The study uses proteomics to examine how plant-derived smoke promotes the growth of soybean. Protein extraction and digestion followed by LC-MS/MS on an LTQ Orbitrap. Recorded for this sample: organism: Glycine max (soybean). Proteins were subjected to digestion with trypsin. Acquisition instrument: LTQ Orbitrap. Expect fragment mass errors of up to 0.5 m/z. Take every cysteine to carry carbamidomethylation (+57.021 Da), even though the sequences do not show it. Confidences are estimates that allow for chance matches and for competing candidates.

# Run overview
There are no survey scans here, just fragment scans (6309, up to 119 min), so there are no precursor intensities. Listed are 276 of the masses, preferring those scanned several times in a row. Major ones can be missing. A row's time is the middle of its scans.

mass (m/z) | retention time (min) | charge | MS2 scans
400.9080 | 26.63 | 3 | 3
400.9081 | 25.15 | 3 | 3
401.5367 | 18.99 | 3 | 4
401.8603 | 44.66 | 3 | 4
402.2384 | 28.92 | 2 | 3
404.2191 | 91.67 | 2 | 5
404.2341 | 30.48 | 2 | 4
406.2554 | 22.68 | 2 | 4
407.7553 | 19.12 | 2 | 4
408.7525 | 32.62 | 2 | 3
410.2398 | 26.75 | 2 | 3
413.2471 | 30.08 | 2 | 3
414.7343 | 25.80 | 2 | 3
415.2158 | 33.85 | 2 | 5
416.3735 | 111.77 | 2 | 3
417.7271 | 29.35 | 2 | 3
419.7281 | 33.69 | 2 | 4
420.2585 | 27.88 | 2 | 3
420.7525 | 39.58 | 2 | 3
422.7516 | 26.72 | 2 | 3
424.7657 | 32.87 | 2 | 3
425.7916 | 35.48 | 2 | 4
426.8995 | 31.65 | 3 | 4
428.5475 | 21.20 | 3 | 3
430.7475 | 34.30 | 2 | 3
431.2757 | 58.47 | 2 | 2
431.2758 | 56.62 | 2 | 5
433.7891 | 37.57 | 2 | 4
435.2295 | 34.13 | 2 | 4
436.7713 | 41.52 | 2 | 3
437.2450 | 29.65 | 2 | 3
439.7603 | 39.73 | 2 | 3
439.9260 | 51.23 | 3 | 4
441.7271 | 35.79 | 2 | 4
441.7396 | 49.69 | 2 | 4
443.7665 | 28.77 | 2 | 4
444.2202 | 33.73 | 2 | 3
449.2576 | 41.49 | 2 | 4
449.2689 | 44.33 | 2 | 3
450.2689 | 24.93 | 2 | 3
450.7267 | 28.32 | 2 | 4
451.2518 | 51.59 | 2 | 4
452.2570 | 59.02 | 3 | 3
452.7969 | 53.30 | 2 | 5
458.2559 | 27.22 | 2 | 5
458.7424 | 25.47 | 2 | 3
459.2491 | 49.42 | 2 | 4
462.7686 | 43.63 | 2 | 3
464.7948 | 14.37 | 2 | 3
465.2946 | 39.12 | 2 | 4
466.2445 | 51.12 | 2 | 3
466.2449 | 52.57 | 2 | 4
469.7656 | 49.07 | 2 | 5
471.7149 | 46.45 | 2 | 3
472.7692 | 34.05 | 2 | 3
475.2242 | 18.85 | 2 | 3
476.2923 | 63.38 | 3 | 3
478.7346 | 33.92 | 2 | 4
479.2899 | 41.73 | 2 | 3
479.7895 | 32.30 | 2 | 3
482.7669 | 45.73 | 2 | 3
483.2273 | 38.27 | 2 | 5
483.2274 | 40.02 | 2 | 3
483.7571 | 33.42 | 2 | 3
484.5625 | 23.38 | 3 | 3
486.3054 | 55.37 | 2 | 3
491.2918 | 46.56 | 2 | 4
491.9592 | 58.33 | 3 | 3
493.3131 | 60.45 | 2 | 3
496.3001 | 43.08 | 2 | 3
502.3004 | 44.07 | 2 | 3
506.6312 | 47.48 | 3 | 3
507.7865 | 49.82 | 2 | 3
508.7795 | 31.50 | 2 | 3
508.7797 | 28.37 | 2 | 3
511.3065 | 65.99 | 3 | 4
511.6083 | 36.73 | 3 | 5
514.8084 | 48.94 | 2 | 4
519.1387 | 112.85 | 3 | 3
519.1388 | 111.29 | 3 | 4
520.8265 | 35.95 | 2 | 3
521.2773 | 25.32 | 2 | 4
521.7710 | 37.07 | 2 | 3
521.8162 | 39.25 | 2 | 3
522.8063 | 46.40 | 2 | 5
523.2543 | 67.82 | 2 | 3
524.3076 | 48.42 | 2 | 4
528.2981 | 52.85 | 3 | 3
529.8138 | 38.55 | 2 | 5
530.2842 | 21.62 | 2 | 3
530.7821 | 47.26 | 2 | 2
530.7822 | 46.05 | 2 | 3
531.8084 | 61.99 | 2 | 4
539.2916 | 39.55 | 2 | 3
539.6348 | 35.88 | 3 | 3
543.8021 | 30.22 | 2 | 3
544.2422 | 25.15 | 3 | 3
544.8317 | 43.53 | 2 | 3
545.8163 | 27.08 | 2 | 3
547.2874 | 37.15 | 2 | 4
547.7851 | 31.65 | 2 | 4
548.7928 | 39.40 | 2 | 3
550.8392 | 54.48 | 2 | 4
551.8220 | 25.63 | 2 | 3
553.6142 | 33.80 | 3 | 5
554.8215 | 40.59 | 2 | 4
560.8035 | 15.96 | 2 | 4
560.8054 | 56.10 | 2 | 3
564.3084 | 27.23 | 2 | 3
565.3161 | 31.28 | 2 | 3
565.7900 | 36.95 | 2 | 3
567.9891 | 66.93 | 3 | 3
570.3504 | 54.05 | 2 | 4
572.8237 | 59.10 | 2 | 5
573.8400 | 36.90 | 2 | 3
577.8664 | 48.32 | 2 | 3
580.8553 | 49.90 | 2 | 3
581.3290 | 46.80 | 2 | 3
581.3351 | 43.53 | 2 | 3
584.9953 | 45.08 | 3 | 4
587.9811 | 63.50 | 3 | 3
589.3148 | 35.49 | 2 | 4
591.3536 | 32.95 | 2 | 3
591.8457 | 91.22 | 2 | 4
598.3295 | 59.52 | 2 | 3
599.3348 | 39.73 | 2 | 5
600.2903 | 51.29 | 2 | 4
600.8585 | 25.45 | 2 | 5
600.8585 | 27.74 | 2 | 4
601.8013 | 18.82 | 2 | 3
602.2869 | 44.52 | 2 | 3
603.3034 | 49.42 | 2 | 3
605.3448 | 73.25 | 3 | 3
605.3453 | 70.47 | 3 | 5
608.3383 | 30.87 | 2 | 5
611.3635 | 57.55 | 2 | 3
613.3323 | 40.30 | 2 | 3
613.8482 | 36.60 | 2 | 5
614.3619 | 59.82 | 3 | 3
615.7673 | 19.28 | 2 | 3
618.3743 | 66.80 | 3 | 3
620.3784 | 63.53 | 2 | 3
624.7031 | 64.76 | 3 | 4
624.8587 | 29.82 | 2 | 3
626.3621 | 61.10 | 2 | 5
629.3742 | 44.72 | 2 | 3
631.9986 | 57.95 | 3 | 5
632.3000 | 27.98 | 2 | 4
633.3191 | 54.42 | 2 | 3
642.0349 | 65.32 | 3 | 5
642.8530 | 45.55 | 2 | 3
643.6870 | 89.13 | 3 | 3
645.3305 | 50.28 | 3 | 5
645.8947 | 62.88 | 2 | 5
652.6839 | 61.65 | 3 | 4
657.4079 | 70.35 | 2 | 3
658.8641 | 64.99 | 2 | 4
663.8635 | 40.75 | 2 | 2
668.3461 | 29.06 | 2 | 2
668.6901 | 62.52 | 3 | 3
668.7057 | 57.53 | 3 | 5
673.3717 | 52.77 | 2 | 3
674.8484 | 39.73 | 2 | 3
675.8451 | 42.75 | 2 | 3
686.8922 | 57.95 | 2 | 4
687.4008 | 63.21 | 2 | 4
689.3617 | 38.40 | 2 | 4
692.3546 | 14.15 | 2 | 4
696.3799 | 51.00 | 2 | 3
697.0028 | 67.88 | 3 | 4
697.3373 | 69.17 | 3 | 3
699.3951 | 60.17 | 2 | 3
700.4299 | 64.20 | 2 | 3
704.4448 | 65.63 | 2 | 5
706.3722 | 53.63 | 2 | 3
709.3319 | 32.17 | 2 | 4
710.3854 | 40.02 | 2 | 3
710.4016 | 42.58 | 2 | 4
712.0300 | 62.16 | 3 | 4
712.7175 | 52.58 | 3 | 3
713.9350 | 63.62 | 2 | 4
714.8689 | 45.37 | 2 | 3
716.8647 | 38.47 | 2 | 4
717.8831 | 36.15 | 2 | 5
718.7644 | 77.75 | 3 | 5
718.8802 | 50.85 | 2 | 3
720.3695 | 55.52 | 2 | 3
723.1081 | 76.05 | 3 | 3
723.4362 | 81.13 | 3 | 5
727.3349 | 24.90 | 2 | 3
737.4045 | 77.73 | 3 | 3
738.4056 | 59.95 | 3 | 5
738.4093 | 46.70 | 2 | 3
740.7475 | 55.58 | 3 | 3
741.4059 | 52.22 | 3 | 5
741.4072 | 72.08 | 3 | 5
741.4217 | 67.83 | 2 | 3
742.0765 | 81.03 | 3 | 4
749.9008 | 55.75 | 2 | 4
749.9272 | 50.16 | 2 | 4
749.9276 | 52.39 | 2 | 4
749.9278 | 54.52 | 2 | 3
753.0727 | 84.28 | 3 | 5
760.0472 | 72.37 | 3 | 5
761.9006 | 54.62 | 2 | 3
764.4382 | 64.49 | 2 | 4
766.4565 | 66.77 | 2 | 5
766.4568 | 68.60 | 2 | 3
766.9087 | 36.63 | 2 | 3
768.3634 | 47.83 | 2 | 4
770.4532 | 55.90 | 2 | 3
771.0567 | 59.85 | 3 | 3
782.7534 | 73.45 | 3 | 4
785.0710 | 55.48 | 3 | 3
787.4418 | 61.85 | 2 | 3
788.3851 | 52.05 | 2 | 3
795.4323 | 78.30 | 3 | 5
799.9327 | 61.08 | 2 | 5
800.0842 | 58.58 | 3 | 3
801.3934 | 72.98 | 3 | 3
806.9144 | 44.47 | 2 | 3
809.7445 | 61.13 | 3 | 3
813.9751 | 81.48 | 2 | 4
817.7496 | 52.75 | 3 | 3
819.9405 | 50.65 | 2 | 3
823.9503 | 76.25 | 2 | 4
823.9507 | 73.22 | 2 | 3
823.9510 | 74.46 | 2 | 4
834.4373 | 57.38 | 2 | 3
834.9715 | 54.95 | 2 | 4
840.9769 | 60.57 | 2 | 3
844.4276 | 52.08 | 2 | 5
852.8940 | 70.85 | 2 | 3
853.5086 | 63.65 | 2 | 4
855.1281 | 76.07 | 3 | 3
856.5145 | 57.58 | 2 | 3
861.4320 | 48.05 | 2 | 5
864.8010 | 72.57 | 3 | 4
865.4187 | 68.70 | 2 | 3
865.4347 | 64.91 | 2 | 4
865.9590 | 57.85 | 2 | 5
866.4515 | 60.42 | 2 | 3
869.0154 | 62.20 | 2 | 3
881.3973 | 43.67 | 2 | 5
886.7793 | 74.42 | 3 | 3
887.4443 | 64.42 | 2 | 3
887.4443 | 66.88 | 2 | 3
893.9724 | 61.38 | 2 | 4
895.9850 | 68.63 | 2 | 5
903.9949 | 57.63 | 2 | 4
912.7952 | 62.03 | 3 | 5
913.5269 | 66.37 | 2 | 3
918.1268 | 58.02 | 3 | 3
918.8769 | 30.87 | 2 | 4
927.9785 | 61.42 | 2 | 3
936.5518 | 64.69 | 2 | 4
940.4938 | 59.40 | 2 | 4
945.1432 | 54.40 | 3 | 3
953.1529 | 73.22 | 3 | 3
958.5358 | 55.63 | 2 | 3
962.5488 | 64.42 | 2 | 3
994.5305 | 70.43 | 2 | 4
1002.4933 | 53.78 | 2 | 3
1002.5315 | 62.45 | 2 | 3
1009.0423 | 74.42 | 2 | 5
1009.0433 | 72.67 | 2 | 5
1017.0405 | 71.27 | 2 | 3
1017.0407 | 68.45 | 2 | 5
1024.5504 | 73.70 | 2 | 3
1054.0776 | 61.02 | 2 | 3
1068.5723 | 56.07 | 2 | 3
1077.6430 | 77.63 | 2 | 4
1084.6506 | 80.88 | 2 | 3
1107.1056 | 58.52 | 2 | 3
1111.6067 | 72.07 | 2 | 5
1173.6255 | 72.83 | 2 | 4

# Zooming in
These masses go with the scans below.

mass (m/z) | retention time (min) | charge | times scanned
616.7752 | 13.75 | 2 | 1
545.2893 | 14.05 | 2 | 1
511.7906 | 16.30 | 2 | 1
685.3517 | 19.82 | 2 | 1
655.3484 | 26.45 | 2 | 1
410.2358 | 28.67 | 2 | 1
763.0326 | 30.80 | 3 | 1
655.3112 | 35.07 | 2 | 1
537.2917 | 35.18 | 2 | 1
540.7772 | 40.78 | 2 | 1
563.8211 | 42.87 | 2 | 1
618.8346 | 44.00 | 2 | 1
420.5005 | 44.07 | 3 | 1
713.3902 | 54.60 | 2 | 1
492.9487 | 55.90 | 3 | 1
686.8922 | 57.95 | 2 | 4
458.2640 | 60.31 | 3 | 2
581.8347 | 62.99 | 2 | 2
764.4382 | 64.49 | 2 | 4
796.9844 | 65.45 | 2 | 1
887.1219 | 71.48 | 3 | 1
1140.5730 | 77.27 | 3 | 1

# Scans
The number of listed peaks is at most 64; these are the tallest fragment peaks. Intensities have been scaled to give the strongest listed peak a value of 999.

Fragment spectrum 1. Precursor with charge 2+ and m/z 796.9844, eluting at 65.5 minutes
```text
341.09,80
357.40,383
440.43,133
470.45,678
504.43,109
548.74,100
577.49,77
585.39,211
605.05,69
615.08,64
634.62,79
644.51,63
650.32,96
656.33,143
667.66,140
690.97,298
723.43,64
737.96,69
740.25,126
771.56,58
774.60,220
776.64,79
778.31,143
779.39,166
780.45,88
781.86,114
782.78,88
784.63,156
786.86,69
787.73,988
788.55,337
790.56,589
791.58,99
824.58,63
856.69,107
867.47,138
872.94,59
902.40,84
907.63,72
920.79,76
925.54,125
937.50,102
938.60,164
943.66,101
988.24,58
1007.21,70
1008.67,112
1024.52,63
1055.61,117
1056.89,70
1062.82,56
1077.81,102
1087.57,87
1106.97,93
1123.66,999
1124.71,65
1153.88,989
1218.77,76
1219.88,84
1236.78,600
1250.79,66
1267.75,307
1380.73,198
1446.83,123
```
Peak annotations:
y3: 357.40
b4: 440.43
y4: 470.45
y11^2: 577.49
y5: 585.39
y12^2: 634.62
b6: 650.32
y6: 656.33
y13^2: 690.97
precursor-H2O^2: 787.73
b8: 824.58
y8: 856.69
y9-H2O: 925.54
b9: 937.50
y9: 943.66
b10: 1008.67
y10: 1056.89
b11: 1123.66
b11 13C: 1124.71
y11: 1153.88
b12-H2O: 1218.77
b12: 1236.78
y12-NH3: 1250.79
y12: 1267.75
y13: 1380.73
b14: 1446.83
Best hit: IVLNPLSSLADLPLK, probability 75%; else IVLNPISSLADLPLK, probability 20%

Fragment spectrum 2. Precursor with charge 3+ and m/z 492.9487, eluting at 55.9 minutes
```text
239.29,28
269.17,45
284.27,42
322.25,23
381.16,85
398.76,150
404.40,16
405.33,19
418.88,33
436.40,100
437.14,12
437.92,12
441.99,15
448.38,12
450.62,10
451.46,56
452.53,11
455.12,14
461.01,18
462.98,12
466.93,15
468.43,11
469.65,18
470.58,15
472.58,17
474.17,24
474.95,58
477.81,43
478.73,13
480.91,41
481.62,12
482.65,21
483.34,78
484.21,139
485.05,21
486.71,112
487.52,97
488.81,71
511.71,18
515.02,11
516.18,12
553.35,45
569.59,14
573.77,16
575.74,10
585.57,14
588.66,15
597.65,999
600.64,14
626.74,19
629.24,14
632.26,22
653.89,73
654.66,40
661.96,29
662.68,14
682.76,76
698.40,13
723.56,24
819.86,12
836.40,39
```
Peak annotations:
b3: 284.27
b4: 381.16
y10^3: 398.76
y11^3: 436.40
y10^2: 597.65
y11^2: 653.89
Best hit: LGIPWVIIGHSER, probability 90%

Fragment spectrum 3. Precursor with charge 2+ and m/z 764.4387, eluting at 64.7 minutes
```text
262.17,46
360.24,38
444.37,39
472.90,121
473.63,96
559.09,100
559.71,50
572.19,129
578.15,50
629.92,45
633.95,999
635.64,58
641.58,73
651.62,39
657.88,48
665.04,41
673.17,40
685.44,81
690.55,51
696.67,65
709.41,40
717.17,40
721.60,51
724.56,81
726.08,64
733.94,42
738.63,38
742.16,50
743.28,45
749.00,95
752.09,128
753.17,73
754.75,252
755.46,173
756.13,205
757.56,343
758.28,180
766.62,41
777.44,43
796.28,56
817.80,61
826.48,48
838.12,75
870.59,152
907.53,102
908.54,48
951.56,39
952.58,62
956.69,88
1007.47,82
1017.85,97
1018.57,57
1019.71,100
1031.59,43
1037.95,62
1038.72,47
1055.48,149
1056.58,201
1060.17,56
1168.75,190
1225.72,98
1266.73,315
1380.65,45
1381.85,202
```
Peak annotations:
b2: 262.17
y4: 360.24
a4: 444.37
y6: 572.19
y12^2: 633.95
y7: 685.44
b7-NH3: 826.48
y9: 870.59
b8: 956.69
b9: 1055.48
y10: 1056.58
b10: 1168.75
b11: 1225.72
y12: 1266.73
b13: 1381.85
Best hit: FNPLWNALVLGGVK, probability 99%

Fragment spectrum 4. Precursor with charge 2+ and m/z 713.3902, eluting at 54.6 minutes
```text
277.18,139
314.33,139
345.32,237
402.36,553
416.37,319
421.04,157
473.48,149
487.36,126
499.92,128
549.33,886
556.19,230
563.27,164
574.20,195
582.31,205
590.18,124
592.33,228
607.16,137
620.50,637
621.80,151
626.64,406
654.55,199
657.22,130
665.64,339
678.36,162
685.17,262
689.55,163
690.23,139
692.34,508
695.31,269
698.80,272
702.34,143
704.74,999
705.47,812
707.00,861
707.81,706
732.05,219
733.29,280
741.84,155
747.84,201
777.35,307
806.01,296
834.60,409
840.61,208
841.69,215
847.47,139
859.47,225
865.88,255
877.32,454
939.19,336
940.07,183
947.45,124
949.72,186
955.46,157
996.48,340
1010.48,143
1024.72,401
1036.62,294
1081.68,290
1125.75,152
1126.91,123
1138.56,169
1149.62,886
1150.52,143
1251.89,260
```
Peak annotations:
b2: 277.18
y3: 345.32
y4: 402.36
y5: 549.33
b5: 592.33
y6: 620.50
precursor-H2O^2: 704.74
b6: 705.47
y8: 834.60
b8-H2O: 859.47
b8: 877.32
y9: 949.72
b9: 1024.72
y10: 1036.62
b10: 1081.68
b11: 1138.56
y11: 1149.62
y11 13C: 1150.52
b12: 1251.89
Best hit: YILSDITAFGGIR, probability 99%

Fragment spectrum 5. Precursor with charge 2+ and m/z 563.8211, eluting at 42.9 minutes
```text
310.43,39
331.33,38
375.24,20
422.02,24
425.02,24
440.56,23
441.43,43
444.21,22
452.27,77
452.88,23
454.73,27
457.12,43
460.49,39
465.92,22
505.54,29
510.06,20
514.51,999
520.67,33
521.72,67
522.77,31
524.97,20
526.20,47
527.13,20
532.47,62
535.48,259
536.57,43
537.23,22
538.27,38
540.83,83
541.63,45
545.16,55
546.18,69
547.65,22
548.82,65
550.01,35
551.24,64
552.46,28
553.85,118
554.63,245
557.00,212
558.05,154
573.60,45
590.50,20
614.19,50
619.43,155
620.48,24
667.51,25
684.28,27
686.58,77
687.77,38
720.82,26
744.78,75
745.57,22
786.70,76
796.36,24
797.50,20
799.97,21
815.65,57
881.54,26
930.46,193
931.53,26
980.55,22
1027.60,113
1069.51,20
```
Peak annotations:
y3: 331.33
b4: 441.43
y4: 460.49
y9^2: 514.51
y5: 573.60
b6: 667.51
y6: 686.58
y6 13C: 687.77
y7: 815.65
y8: 930.46
y8 13C: 931.53
b9: 980.55
y9: 1027.60
Best hit: VPDELLELAK, probability 99%

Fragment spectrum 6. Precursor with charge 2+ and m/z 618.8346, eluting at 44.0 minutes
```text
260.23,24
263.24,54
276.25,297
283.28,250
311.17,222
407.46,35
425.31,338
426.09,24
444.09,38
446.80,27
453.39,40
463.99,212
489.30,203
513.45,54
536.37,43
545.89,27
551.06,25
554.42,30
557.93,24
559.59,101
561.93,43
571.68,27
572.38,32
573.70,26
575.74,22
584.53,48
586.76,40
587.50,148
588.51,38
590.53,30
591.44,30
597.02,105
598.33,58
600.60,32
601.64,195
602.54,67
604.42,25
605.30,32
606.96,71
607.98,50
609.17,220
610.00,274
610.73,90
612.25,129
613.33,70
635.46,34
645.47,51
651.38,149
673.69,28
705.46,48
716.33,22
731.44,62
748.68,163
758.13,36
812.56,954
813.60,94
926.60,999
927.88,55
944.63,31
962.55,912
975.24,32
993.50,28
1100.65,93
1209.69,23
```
Peak annotations:
a2: 283.28
b2: 311.17
b3: 425.31
y8^2: 463.99
y4: 489.30
precursor-H2O^2: 610.00
precursor-NH3^2: 610.73
b5: 635.46
b6-NH3: 731.44
y7: 812.56
y7 13C: 813.60
y8: 926.60
Best hit: FYNPIINIDK, probability 99%

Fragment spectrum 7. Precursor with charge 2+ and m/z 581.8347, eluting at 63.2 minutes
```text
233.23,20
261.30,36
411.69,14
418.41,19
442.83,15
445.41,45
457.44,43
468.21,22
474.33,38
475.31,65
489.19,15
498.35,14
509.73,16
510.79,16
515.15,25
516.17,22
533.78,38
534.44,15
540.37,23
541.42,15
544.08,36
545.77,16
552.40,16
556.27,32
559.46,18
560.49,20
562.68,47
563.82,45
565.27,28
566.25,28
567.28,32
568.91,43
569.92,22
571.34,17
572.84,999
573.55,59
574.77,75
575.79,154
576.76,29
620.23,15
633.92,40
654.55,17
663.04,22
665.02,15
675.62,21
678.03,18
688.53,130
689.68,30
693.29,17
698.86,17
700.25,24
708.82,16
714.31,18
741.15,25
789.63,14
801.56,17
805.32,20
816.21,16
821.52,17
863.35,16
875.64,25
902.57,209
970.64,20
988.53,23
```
Peak annotations:
b2: 261.30
y3: 474.33
b4: 475.31
precursor-H2O^2: 572.84
y5: 688.53
b7: 875.64
y7: 902.57
b8: 988.53
Best hit: IFTIVDWLR, probability 99%

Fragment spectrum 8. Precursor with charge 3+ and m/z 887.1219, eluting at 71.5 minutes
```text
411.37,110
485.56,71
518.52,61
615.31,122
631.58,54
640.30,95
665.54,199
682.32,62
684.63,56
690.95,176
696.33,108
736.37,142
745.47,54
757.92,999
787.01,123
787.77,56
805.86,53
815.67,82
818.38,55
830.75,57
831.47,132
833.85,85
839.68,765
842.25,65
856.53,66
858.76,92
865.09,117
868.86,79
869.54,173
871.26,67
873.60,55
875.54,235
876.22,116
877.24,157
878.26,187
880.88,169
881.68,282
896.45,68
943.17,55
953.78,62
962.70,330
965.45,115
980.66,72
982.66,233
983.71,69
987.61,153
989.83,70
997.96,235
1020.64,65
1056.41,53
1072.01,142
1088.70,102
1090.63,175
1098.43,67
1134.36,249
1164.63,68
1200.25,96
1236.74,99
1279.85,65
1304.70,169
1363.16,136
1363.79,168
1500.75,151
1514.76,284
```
Peak annotations:
b5: 485.56
y4: 518.52
b12-H2O^2: 631.58
b12^2: 640.30
y5 or b7-H2O: 665.54
y12^2: 690.95
y6: 736.37
y7-NH3: 818.38
y15^2: 839.68
b8: 869.54
y8-NH3 or b16-H2O^2: 875.54
b18-H2O^2: 953.78
b18^2: 962.70
b9: 982.66
b9 13C: 983.71
b19^2: 997.96
b20^2: 1072.01
b12: 1279.85
Best hit: LSGNLPTWLPSLPDLYGVAFDNNR, probability 90%

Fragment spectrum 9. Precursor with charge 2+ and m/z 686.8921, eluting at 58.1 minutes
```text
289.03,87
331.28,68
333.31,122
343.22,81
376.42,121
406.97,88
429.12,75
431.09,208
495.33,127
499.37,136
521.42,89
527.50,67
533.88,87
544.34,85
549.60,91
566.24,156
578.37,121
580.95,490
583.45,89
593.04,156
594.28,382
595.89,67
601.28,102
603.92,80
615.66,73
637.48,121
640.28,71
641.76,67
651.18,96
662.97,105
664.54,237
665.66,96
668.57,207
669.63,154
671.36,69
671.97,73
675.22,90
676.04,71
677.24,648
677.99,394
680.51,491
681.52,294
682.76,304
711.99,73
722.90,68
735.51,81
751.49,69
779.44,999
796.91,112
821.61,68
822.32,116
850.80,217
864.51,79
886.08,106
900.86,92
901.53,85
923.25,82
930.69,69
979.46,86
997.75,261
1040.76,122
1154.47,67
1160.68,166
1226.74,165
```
Peak annotations:
y2: 333.31
b3: 376.42
a4: 495.33
y8^2: 499.37
y9^2: 580.95
y4: 583.45
b5: 594.28
y10^2: 637.48
precursor-H2O^2: 677.99
y5: 682.76
y6: 779.44
y7: 850.80
y8: 997.75
b9: 1040.76
y9: 1160.68
b10: 1226.74
Best hit: VLYFAPVHLWK, probability 99%

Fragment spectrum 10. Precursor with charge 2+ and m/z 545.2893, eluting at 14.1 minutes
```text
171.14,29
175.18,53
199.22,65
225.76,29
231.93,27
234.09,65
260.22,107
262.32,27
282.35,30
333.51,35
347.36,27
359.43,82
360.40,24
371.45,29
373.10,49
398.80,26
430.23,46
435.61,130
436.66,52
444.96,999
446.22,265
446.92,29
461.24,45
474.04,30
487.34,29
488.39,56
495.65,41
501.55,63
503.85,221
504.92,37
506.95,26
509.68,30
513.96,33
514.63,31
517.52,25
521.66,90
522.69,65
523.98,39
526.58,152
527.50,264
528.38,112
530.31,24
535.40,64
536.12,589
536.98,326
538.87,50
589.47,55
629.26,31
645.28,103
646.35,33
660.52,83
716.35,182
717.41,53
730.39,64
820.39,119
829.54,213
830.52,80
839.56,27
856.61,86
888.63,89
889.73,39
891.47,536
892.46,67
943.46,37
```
Peak annotations:
a2: 171.14
b2: 199.22
y2: 234.09
y3: 347.36
b4: 430.23
y8^2: 446.22
y4: 461.24
precursor-H2O^2: 536.12
y5: 589.47
b6: 629.26
y6: 660.52
y7: 820.39
b8-NH3: 839.56
b8: 856.61
y8: 891.47
y8 13C: 892.46
b9: 943.46
Best hit: VVACAQNLSK, probability 99%

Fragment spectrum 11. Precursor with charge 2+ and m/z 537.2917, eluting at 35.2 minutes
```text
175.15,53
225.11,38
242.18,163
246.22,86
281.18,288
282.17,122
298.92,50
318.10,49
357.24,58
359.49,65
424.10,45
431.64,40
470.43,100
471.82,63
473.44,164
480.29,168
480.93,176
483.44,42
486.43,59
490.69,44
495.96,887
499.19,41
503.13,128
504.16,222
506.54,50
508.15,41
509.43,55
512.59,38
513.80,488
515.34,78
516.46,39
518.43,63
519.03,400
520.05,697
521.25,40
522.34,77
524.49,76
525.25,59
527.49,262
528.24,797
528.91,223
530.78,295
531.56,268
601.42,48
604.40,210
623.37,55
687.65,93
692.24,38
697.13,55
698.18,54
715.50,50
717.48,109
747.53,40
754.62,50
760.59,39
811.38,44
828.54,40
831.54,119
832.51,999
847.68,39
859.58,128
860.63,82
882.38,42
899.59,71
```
Peak annotations:
y1: 175.15
b2-NH3: 225.11
b2: 242.18
y2: 246.22
b3: 357.24
b4: 470.43
y4: 473.44
y8^2: 480.93
precursor-H2O^2: 528.24
b5: 601.42
y5: 604.40
b6: 715.50
y6: 717.48
b7-NH3: 811.38
b7: 828.54
y7: 832.51
b8: 899.59
Best hit: LQDLMNIAR, probability 99%

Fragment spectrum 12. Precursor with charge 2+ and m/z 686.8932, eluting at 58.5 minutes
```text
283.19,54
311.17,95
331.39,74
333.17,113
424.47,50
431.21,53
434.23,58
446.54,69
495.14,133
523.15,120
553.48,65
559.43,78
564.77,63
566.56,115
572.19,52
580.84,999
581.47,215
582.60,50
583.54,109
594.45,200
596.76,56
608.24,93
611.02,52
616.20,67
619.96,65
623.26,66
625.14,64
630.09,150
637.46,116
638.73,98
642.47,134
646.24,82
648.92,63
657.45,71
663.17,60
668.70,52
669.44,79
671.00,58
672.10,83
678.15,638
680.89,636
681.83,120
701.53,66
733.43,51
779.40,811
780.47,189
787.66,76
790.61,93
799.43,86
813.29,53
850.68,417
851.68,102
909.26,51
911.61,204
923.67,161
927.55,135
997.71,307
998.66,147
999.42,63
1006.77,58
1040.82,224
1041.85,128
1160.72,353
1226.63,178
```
Same precursor as scan 9 and at about the same time. Shared peaks include scan 9's y2, y4, y6, y7, y8, y9, y9^2 and y10^2.
Peak annotations:
y2: 333.17
y3: 446.54
b4: 523.15
y9^2: 580.84
y4: 583.54
b5: 594.45
y10^2: 637.46
precursor-H2O^2: 678.15
y6: 779.40
y6 13C: 780.47
b7: 790.61
y7: 850.68
y7 13C: 851.68
b8: 927.55
y8: 997.71
y8 13C: 998.66
b9: 1040.82
b9 13C: 1041.85
y9: 1160.72
b10: 1226.63
Best hit: VLYFAPVHLWK, probability 99%

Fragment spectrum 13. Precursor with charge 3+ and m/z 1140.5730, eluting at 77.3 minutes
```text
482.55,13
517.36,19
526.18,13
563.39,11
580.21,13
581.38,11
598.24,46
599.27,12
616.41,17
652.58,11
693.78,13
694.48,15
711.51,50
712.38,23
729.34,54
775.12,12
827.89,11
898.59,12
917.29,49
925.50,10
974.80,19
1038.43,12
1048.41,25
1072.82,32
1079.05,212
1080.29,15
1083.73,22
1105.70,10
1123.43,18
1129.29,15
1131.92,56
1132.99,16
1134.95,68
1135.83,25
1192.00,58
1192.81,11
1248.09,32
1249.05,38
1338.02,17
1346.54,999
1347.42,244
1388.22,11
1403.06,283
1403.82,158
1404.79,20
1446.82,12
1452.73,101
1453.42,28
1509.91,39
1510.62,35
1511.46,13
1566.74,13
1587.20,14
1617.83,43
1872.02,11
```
Peak annotations:
b6-H2O: 598.24
b6-H2O 13C: 599.27
b7-H2O: 711.51
b7: 729.34
y16^2: 917.29
y18^2: 1048.41
y19^2: 1083.73
y20-H2O^2: 1131.92
precursor-H2O^3: 1134.95
y21^2: 1192.00
y22^2: 1248.09
y24^2: 1346.54
y25^2: 1403.06
y26^2: 1452.73
y27^2: 1509.91
Best hit: SVSQDVLPVLTDAFDGNILSLEFDNFAEVHK, probability 90%

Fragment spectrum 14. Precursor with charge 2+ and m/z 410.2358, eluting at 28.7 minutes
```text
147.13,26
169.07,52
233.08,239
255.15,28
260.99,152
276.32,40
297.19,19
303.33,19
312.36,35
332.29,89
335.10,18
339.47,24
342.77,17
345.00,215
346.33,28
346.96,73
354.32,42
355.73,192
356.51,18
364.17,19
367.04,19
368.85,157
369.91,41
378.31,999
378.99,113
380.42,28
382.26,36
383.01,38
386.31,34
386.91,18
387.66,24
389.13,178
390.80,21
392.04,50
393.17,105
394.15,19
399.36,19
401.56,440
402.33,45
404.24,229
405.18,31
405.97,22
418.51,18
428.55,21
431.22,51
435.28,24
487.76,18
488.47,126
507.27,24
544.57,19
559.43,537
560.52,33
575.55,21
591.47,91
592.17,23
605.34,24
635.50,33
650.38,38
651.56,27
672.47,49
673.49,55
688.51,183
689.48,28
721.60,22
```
Peak annotations:
y1: 147.13
a2: 233.08
b2: 260.99
y2: 276.32
b3: 332.29
y3: 389.13
precursor-H2O^2: 401.56
b4: 431.22
y4: 488.47
y5: 559.43
y5 13C: 560.52
y6: 672.47
b6: 673.49
Best hit: M(+15.99)LAVLEK, probability 99%

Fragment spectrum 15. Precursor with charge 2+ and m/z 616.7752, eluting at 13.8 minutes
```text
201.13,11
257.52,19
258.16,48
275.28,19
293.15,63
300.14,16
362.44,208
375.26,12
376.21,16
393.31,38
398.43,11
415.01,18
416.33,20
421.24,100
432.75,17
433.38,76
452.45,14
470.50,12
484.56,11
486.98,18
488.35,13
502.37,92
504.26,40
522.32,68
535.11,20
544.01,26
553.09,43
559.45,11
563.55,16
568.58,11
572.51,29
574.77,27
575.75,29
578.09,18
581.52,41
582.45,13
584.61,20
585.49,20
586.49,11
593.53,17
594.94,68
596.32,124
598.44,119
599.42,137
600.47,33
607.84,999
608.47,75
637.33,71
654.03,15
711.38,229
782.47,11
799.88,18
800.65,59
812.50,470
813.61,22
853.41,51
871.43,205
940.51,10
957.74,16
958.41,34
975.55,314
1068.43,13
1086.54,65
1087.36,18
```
Peak annotations:
b3: 258.16
y3: 362.44
a4: 393.31
b4: 421.24
y4: 433.38
b5-H2O: 504.26
b5: 522.32
y10^2: 581.52
y5: 596.32
precursor-H2O^2: 607.84
b6: 637.33
y6: 711.38
y7: 812.50
y7 13C: 813.61
b8-H2O: 853.41
b8: 871.43
b9: 958.41
y8: 975.55
Best hit: AGEYTDYASQK, probability 99%

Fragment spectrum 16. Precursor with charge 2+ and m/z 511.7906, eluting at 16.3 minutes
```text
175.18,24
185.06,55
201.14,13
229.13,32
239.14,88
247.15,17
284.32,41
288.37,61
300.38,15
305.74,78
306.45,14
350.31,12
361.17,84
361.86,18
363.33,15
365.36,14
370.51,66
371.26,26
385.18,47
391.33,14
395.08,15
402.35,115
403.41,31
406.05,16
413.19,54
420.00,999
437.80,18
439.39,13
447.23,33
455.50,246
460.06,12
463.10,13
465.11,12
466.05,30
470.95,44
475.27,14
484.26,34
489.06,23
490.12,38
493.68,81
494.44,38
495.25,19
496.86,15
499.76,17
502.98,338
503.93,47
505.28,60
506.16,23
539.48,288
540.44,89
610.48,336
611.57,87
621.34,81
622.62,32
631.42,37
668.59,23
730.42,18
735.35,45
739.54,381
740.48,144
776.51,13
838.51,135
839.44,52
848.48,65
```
Peak annotations:
y1: 175.18
b2: 185.06
b3: 284.32
y2: 288.37
y5^2: 305.74
y6-H2O^2: 361.17
y6^2: 370.51
y3: 402.35
y3 13C: 403.41
b4: 413.19
y7^2: 420.00
y8^2: 455.50
b5: 484.26
precursor-H2O^2: 502.98
y4: 539.48
y4 13C: 540.44
y5: 610.48
y5 13C: 611.57
b6: 621.34
b7: 735.35
y6: 739.54
y6 13C: 740.48
y7: 838.51
y7 13C: 839.44
b8: 848.48
Best hit: LAVEAHNIR, probability 99%

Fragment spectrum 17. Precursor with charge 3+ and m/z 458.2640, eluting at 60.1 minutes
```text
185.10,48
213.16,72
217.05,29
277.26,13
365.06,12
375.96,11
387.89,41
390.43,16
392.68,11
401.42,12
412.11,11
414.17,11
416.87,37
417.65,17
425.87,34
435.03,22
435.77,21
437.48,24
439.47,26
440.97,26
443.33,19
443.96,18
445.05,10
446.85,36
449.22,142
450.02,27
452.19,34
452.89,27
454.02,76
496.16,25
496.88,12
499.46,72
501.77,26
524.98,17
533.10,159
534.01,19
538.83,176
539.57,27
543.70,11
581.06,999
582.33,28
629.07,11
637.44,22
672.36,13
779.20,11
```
Same neutral mass as scan 9, in a different charge state, but 2 min later. Recurring here: that scan's y8^2, y9^2 and y10^2.
Peak annotations:
a2: 185.10
b2: 213.16
y7^2: 425.87
y8^2: 499.46
y9^2: 581.06
y10^2: 637.44
Best hit: VLYFAPVHLWK, probability 98%

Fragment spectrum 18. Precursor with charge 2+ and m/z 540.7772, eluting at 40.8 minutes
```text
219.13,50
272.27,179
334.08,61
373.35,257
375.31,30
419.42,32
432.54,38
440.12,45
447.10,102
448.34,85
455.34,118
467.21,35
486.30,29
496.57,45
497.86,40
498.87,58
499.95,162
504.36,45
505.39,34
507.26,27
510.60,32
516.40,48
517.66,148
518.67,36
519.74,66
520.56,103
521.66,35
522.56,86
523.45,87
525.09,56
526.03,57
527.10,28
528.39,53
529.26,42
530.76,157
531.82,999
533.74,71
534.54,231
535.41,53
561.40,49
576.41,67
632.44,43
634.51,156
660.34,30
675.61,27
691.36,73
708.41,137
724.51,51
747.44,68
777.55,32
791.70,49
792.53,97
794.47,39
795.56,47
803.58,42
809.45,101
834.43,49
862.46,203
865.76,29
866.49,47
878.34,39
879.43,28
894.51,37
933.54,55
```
Peak annotations:
b2: 219.13
y2: 272.27
b3: 334.08
y3: 373.35
b4: 447.10
y4: 520.56
y4 13C: 521.66
precursor-H2O^2: 531.82
b5: 561.40
y5: 634.51
b6-NH3: 691.36
b6: 708.41
y6: 747.44
b7-NH3: 792.53
b7: 809.45
y7: 862.46
Best hit: AFDLNFTPR, probability 99%

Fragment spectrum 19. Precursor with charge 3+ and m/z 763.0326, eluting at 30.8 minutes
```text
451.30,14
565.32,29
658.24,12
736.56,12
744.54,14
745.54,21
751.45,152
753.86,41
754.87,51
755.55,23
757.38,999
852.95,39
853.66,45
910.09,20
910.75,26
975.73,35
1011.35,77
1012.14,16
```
Peak annotations:
b5-H2O: 565.32
a7: 751.45
y13^2: 754.87
precursor-H2O^3: 757.38
y15^2: 852.95
y16^2: 910.09
y17^2: 975.73
y18^2: 1011.35
Best hit: EHAMNPVPQFTSPDYKPSNK, probability 90%

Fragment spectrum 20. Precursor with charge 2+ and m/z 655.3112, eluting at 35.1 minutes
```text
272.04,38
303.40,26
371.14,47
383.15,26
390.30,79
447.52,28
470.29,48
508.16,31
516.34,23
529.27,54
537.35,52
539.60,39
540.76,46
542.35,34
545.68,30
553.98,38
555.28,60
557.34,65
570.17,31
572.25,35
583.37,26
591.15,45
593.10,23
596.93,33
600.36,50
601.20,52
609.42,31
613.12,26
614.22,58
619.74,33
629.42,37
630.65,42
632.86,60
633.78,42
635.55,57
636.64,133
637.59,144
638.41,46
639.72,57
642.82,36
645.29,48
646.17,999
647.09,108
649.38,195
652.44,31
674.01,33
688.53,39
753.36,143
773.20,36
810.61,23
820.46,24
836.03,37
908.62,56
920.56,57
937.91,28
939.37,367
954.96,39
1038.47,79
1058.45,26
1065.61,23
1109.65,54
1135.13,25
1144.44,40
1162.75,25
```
Peak annotations:
b3: 272.04
y2: 303.40
b4: 371.14
y3: 390.30
y4: 537.35
b5: 557.34
precursor-H2O^2: 646.17
y5: 652.44
y6: 753.36
b8: 920.56
y7: 939.37
y8: 1038.47
y9: 1109.65
Best hit: AEAVWTDFSQR, probability 99%

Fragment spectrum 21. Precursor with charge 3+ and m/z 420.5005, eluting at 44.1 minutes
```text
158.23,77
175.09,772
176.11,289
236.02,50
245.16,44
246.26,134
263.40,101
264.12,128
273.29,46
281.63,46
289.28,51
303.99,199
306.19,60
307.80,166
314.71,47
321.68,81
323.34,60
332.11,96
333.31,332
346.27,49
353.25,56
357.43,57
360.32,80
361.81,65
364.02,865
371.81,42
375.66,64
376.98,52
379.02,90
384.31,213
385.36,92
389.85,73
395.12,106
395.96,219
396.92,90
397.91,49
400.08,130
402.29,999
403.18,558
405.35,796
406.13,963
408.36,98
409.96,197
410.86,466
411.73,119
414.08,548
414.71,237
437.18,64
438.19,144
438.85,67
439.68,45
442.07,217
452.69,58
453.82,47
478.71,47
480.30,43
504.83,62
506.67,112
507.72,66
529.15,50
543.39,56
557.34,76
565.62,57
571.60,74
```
Peak annotations: no assignments
Best hit: unknown

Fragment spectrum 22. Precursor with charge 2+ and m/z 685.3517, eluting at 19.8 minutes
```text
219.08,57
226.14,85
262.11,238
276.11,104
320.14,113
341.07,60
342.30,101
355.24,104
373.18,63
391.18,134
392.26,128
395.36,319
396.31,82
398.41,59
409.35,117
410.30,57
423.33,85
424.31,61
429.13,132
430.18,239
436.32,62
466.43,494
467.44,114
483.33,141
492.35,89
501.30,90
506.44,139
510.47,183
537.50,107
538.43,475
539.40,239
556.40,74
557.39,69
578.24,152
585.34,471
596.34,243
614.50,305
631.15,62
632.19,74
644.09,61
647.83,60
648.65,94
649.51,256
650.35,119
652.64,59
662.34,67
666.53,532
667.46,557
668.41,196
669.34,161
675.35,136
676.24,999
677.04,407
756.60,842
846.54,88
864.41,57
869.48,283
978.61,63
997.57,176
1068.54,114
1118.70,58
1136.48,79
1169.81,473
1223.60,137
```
Peak annotations:
b4-H2O: 355.24
b4: 373.18
b5-H2O: 483.33
b5: 501.30
y5: 506.44
y11^2: 585.34
b6-H2O: 596.34
b6: 614.50
precursor-H2O^2: 676.24
y7: 756.60
b8-H2O: 846.54
b8: 864.41
y8: 869.48
b9: 978.61
y9: 997.57
y10: 1068.54
b11-H2O: 1118.70
b11: 1136.48
y11: 1169.81
b12: 1223.60
Best hit: TVTAQISYNSASK, probability 99%

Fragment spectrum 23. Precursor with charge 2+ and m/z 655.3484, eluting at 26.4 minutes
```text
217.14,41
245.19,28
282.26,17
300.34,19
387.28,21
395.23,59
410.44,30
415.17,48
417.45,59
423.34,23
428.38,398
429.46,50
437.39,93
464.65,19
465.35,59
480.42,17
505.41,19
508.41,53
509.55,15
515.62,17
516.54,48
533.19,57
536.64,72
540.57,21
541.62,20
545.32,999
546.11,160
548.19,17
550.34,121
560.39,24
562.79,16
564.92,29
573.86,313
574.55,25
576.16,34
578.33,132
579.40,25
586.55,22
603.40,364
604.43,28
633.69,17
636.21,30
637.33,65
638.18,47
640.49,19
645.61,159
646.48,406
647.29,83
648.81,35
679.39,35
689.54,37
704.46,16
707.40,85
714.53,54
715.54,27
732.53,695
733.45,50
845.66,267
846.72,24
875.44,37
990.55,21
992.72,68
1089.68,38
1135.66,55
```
Peak annotations:
y3: 417.45
y7^2: 423.34
a4: 437.39
b4: 465.35
y4: 516.54
y9^2: 545.32
a5: 550.34
b5-H2O: 560.39
y10^2: 573.86
b5: 578.33
b5 13C: 579.40
y5-NH3: 586.55
y5: 603.40
y5 13C: 604.43
precursor-H2O^2: 646.48
b6-H2O: 689.54
b6: 707.40
y6-H2O: 714.53
y6: 732.53
y6 13C: 733.45
y7: 845.66
y7 13C: 846.72
b8-H2O: 875.44
b9-NH3: 990.55
y8: 992.72
y9: 1089.68
b10: 1135.66
Best hit: YGPFIESVNKR, probability 99%

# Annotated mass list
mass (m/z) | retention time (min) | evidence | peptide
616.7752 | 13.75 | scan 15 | AGEYTDYASQK
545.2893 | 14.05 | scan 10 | VVACAQNLSK
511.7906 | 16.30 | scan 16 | LAVEAHNIR
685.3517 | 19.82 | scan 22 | TVTAQISYNSASK
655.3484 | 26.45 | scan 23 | YGPFIESVNKR
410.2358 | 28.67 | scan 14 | M(+15.99)LAVLEK
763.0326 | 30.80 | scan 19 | EHAMNPVPQFTSPDYKPSNK
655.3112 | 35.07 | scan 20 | AEAVWTDFSQR
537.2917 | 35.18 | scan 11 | LQDLMNIAR
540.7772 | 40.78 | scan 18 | AFDLNFTPR
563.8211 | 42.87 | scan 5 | VPDELLELAK
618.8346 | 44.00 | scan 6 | FYNPIINIDK
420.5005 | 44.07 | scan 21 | unknown
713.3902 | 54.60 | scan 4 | YILSDITAFGGIR
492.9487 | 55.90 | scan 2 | LGIPWVIIGHSER
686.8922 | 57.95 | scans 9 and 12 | VLYFAPVHLWK
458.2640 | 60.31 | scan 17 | VLYFAPVHLWK
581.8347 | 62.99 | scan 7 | IFTIVDWLR
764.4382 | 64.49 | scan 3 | FNPLWNALVLGGVK
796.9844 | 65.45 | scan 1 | IVLNPLSSLADLPLK (I or L uncertain)
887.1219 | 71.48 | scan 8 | LSGNLPTWLPSLPDLYGVAFDNNR
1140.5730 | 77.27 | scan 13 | SVSQDVLPVLTDAFDGNILSLEFDNFAEVHK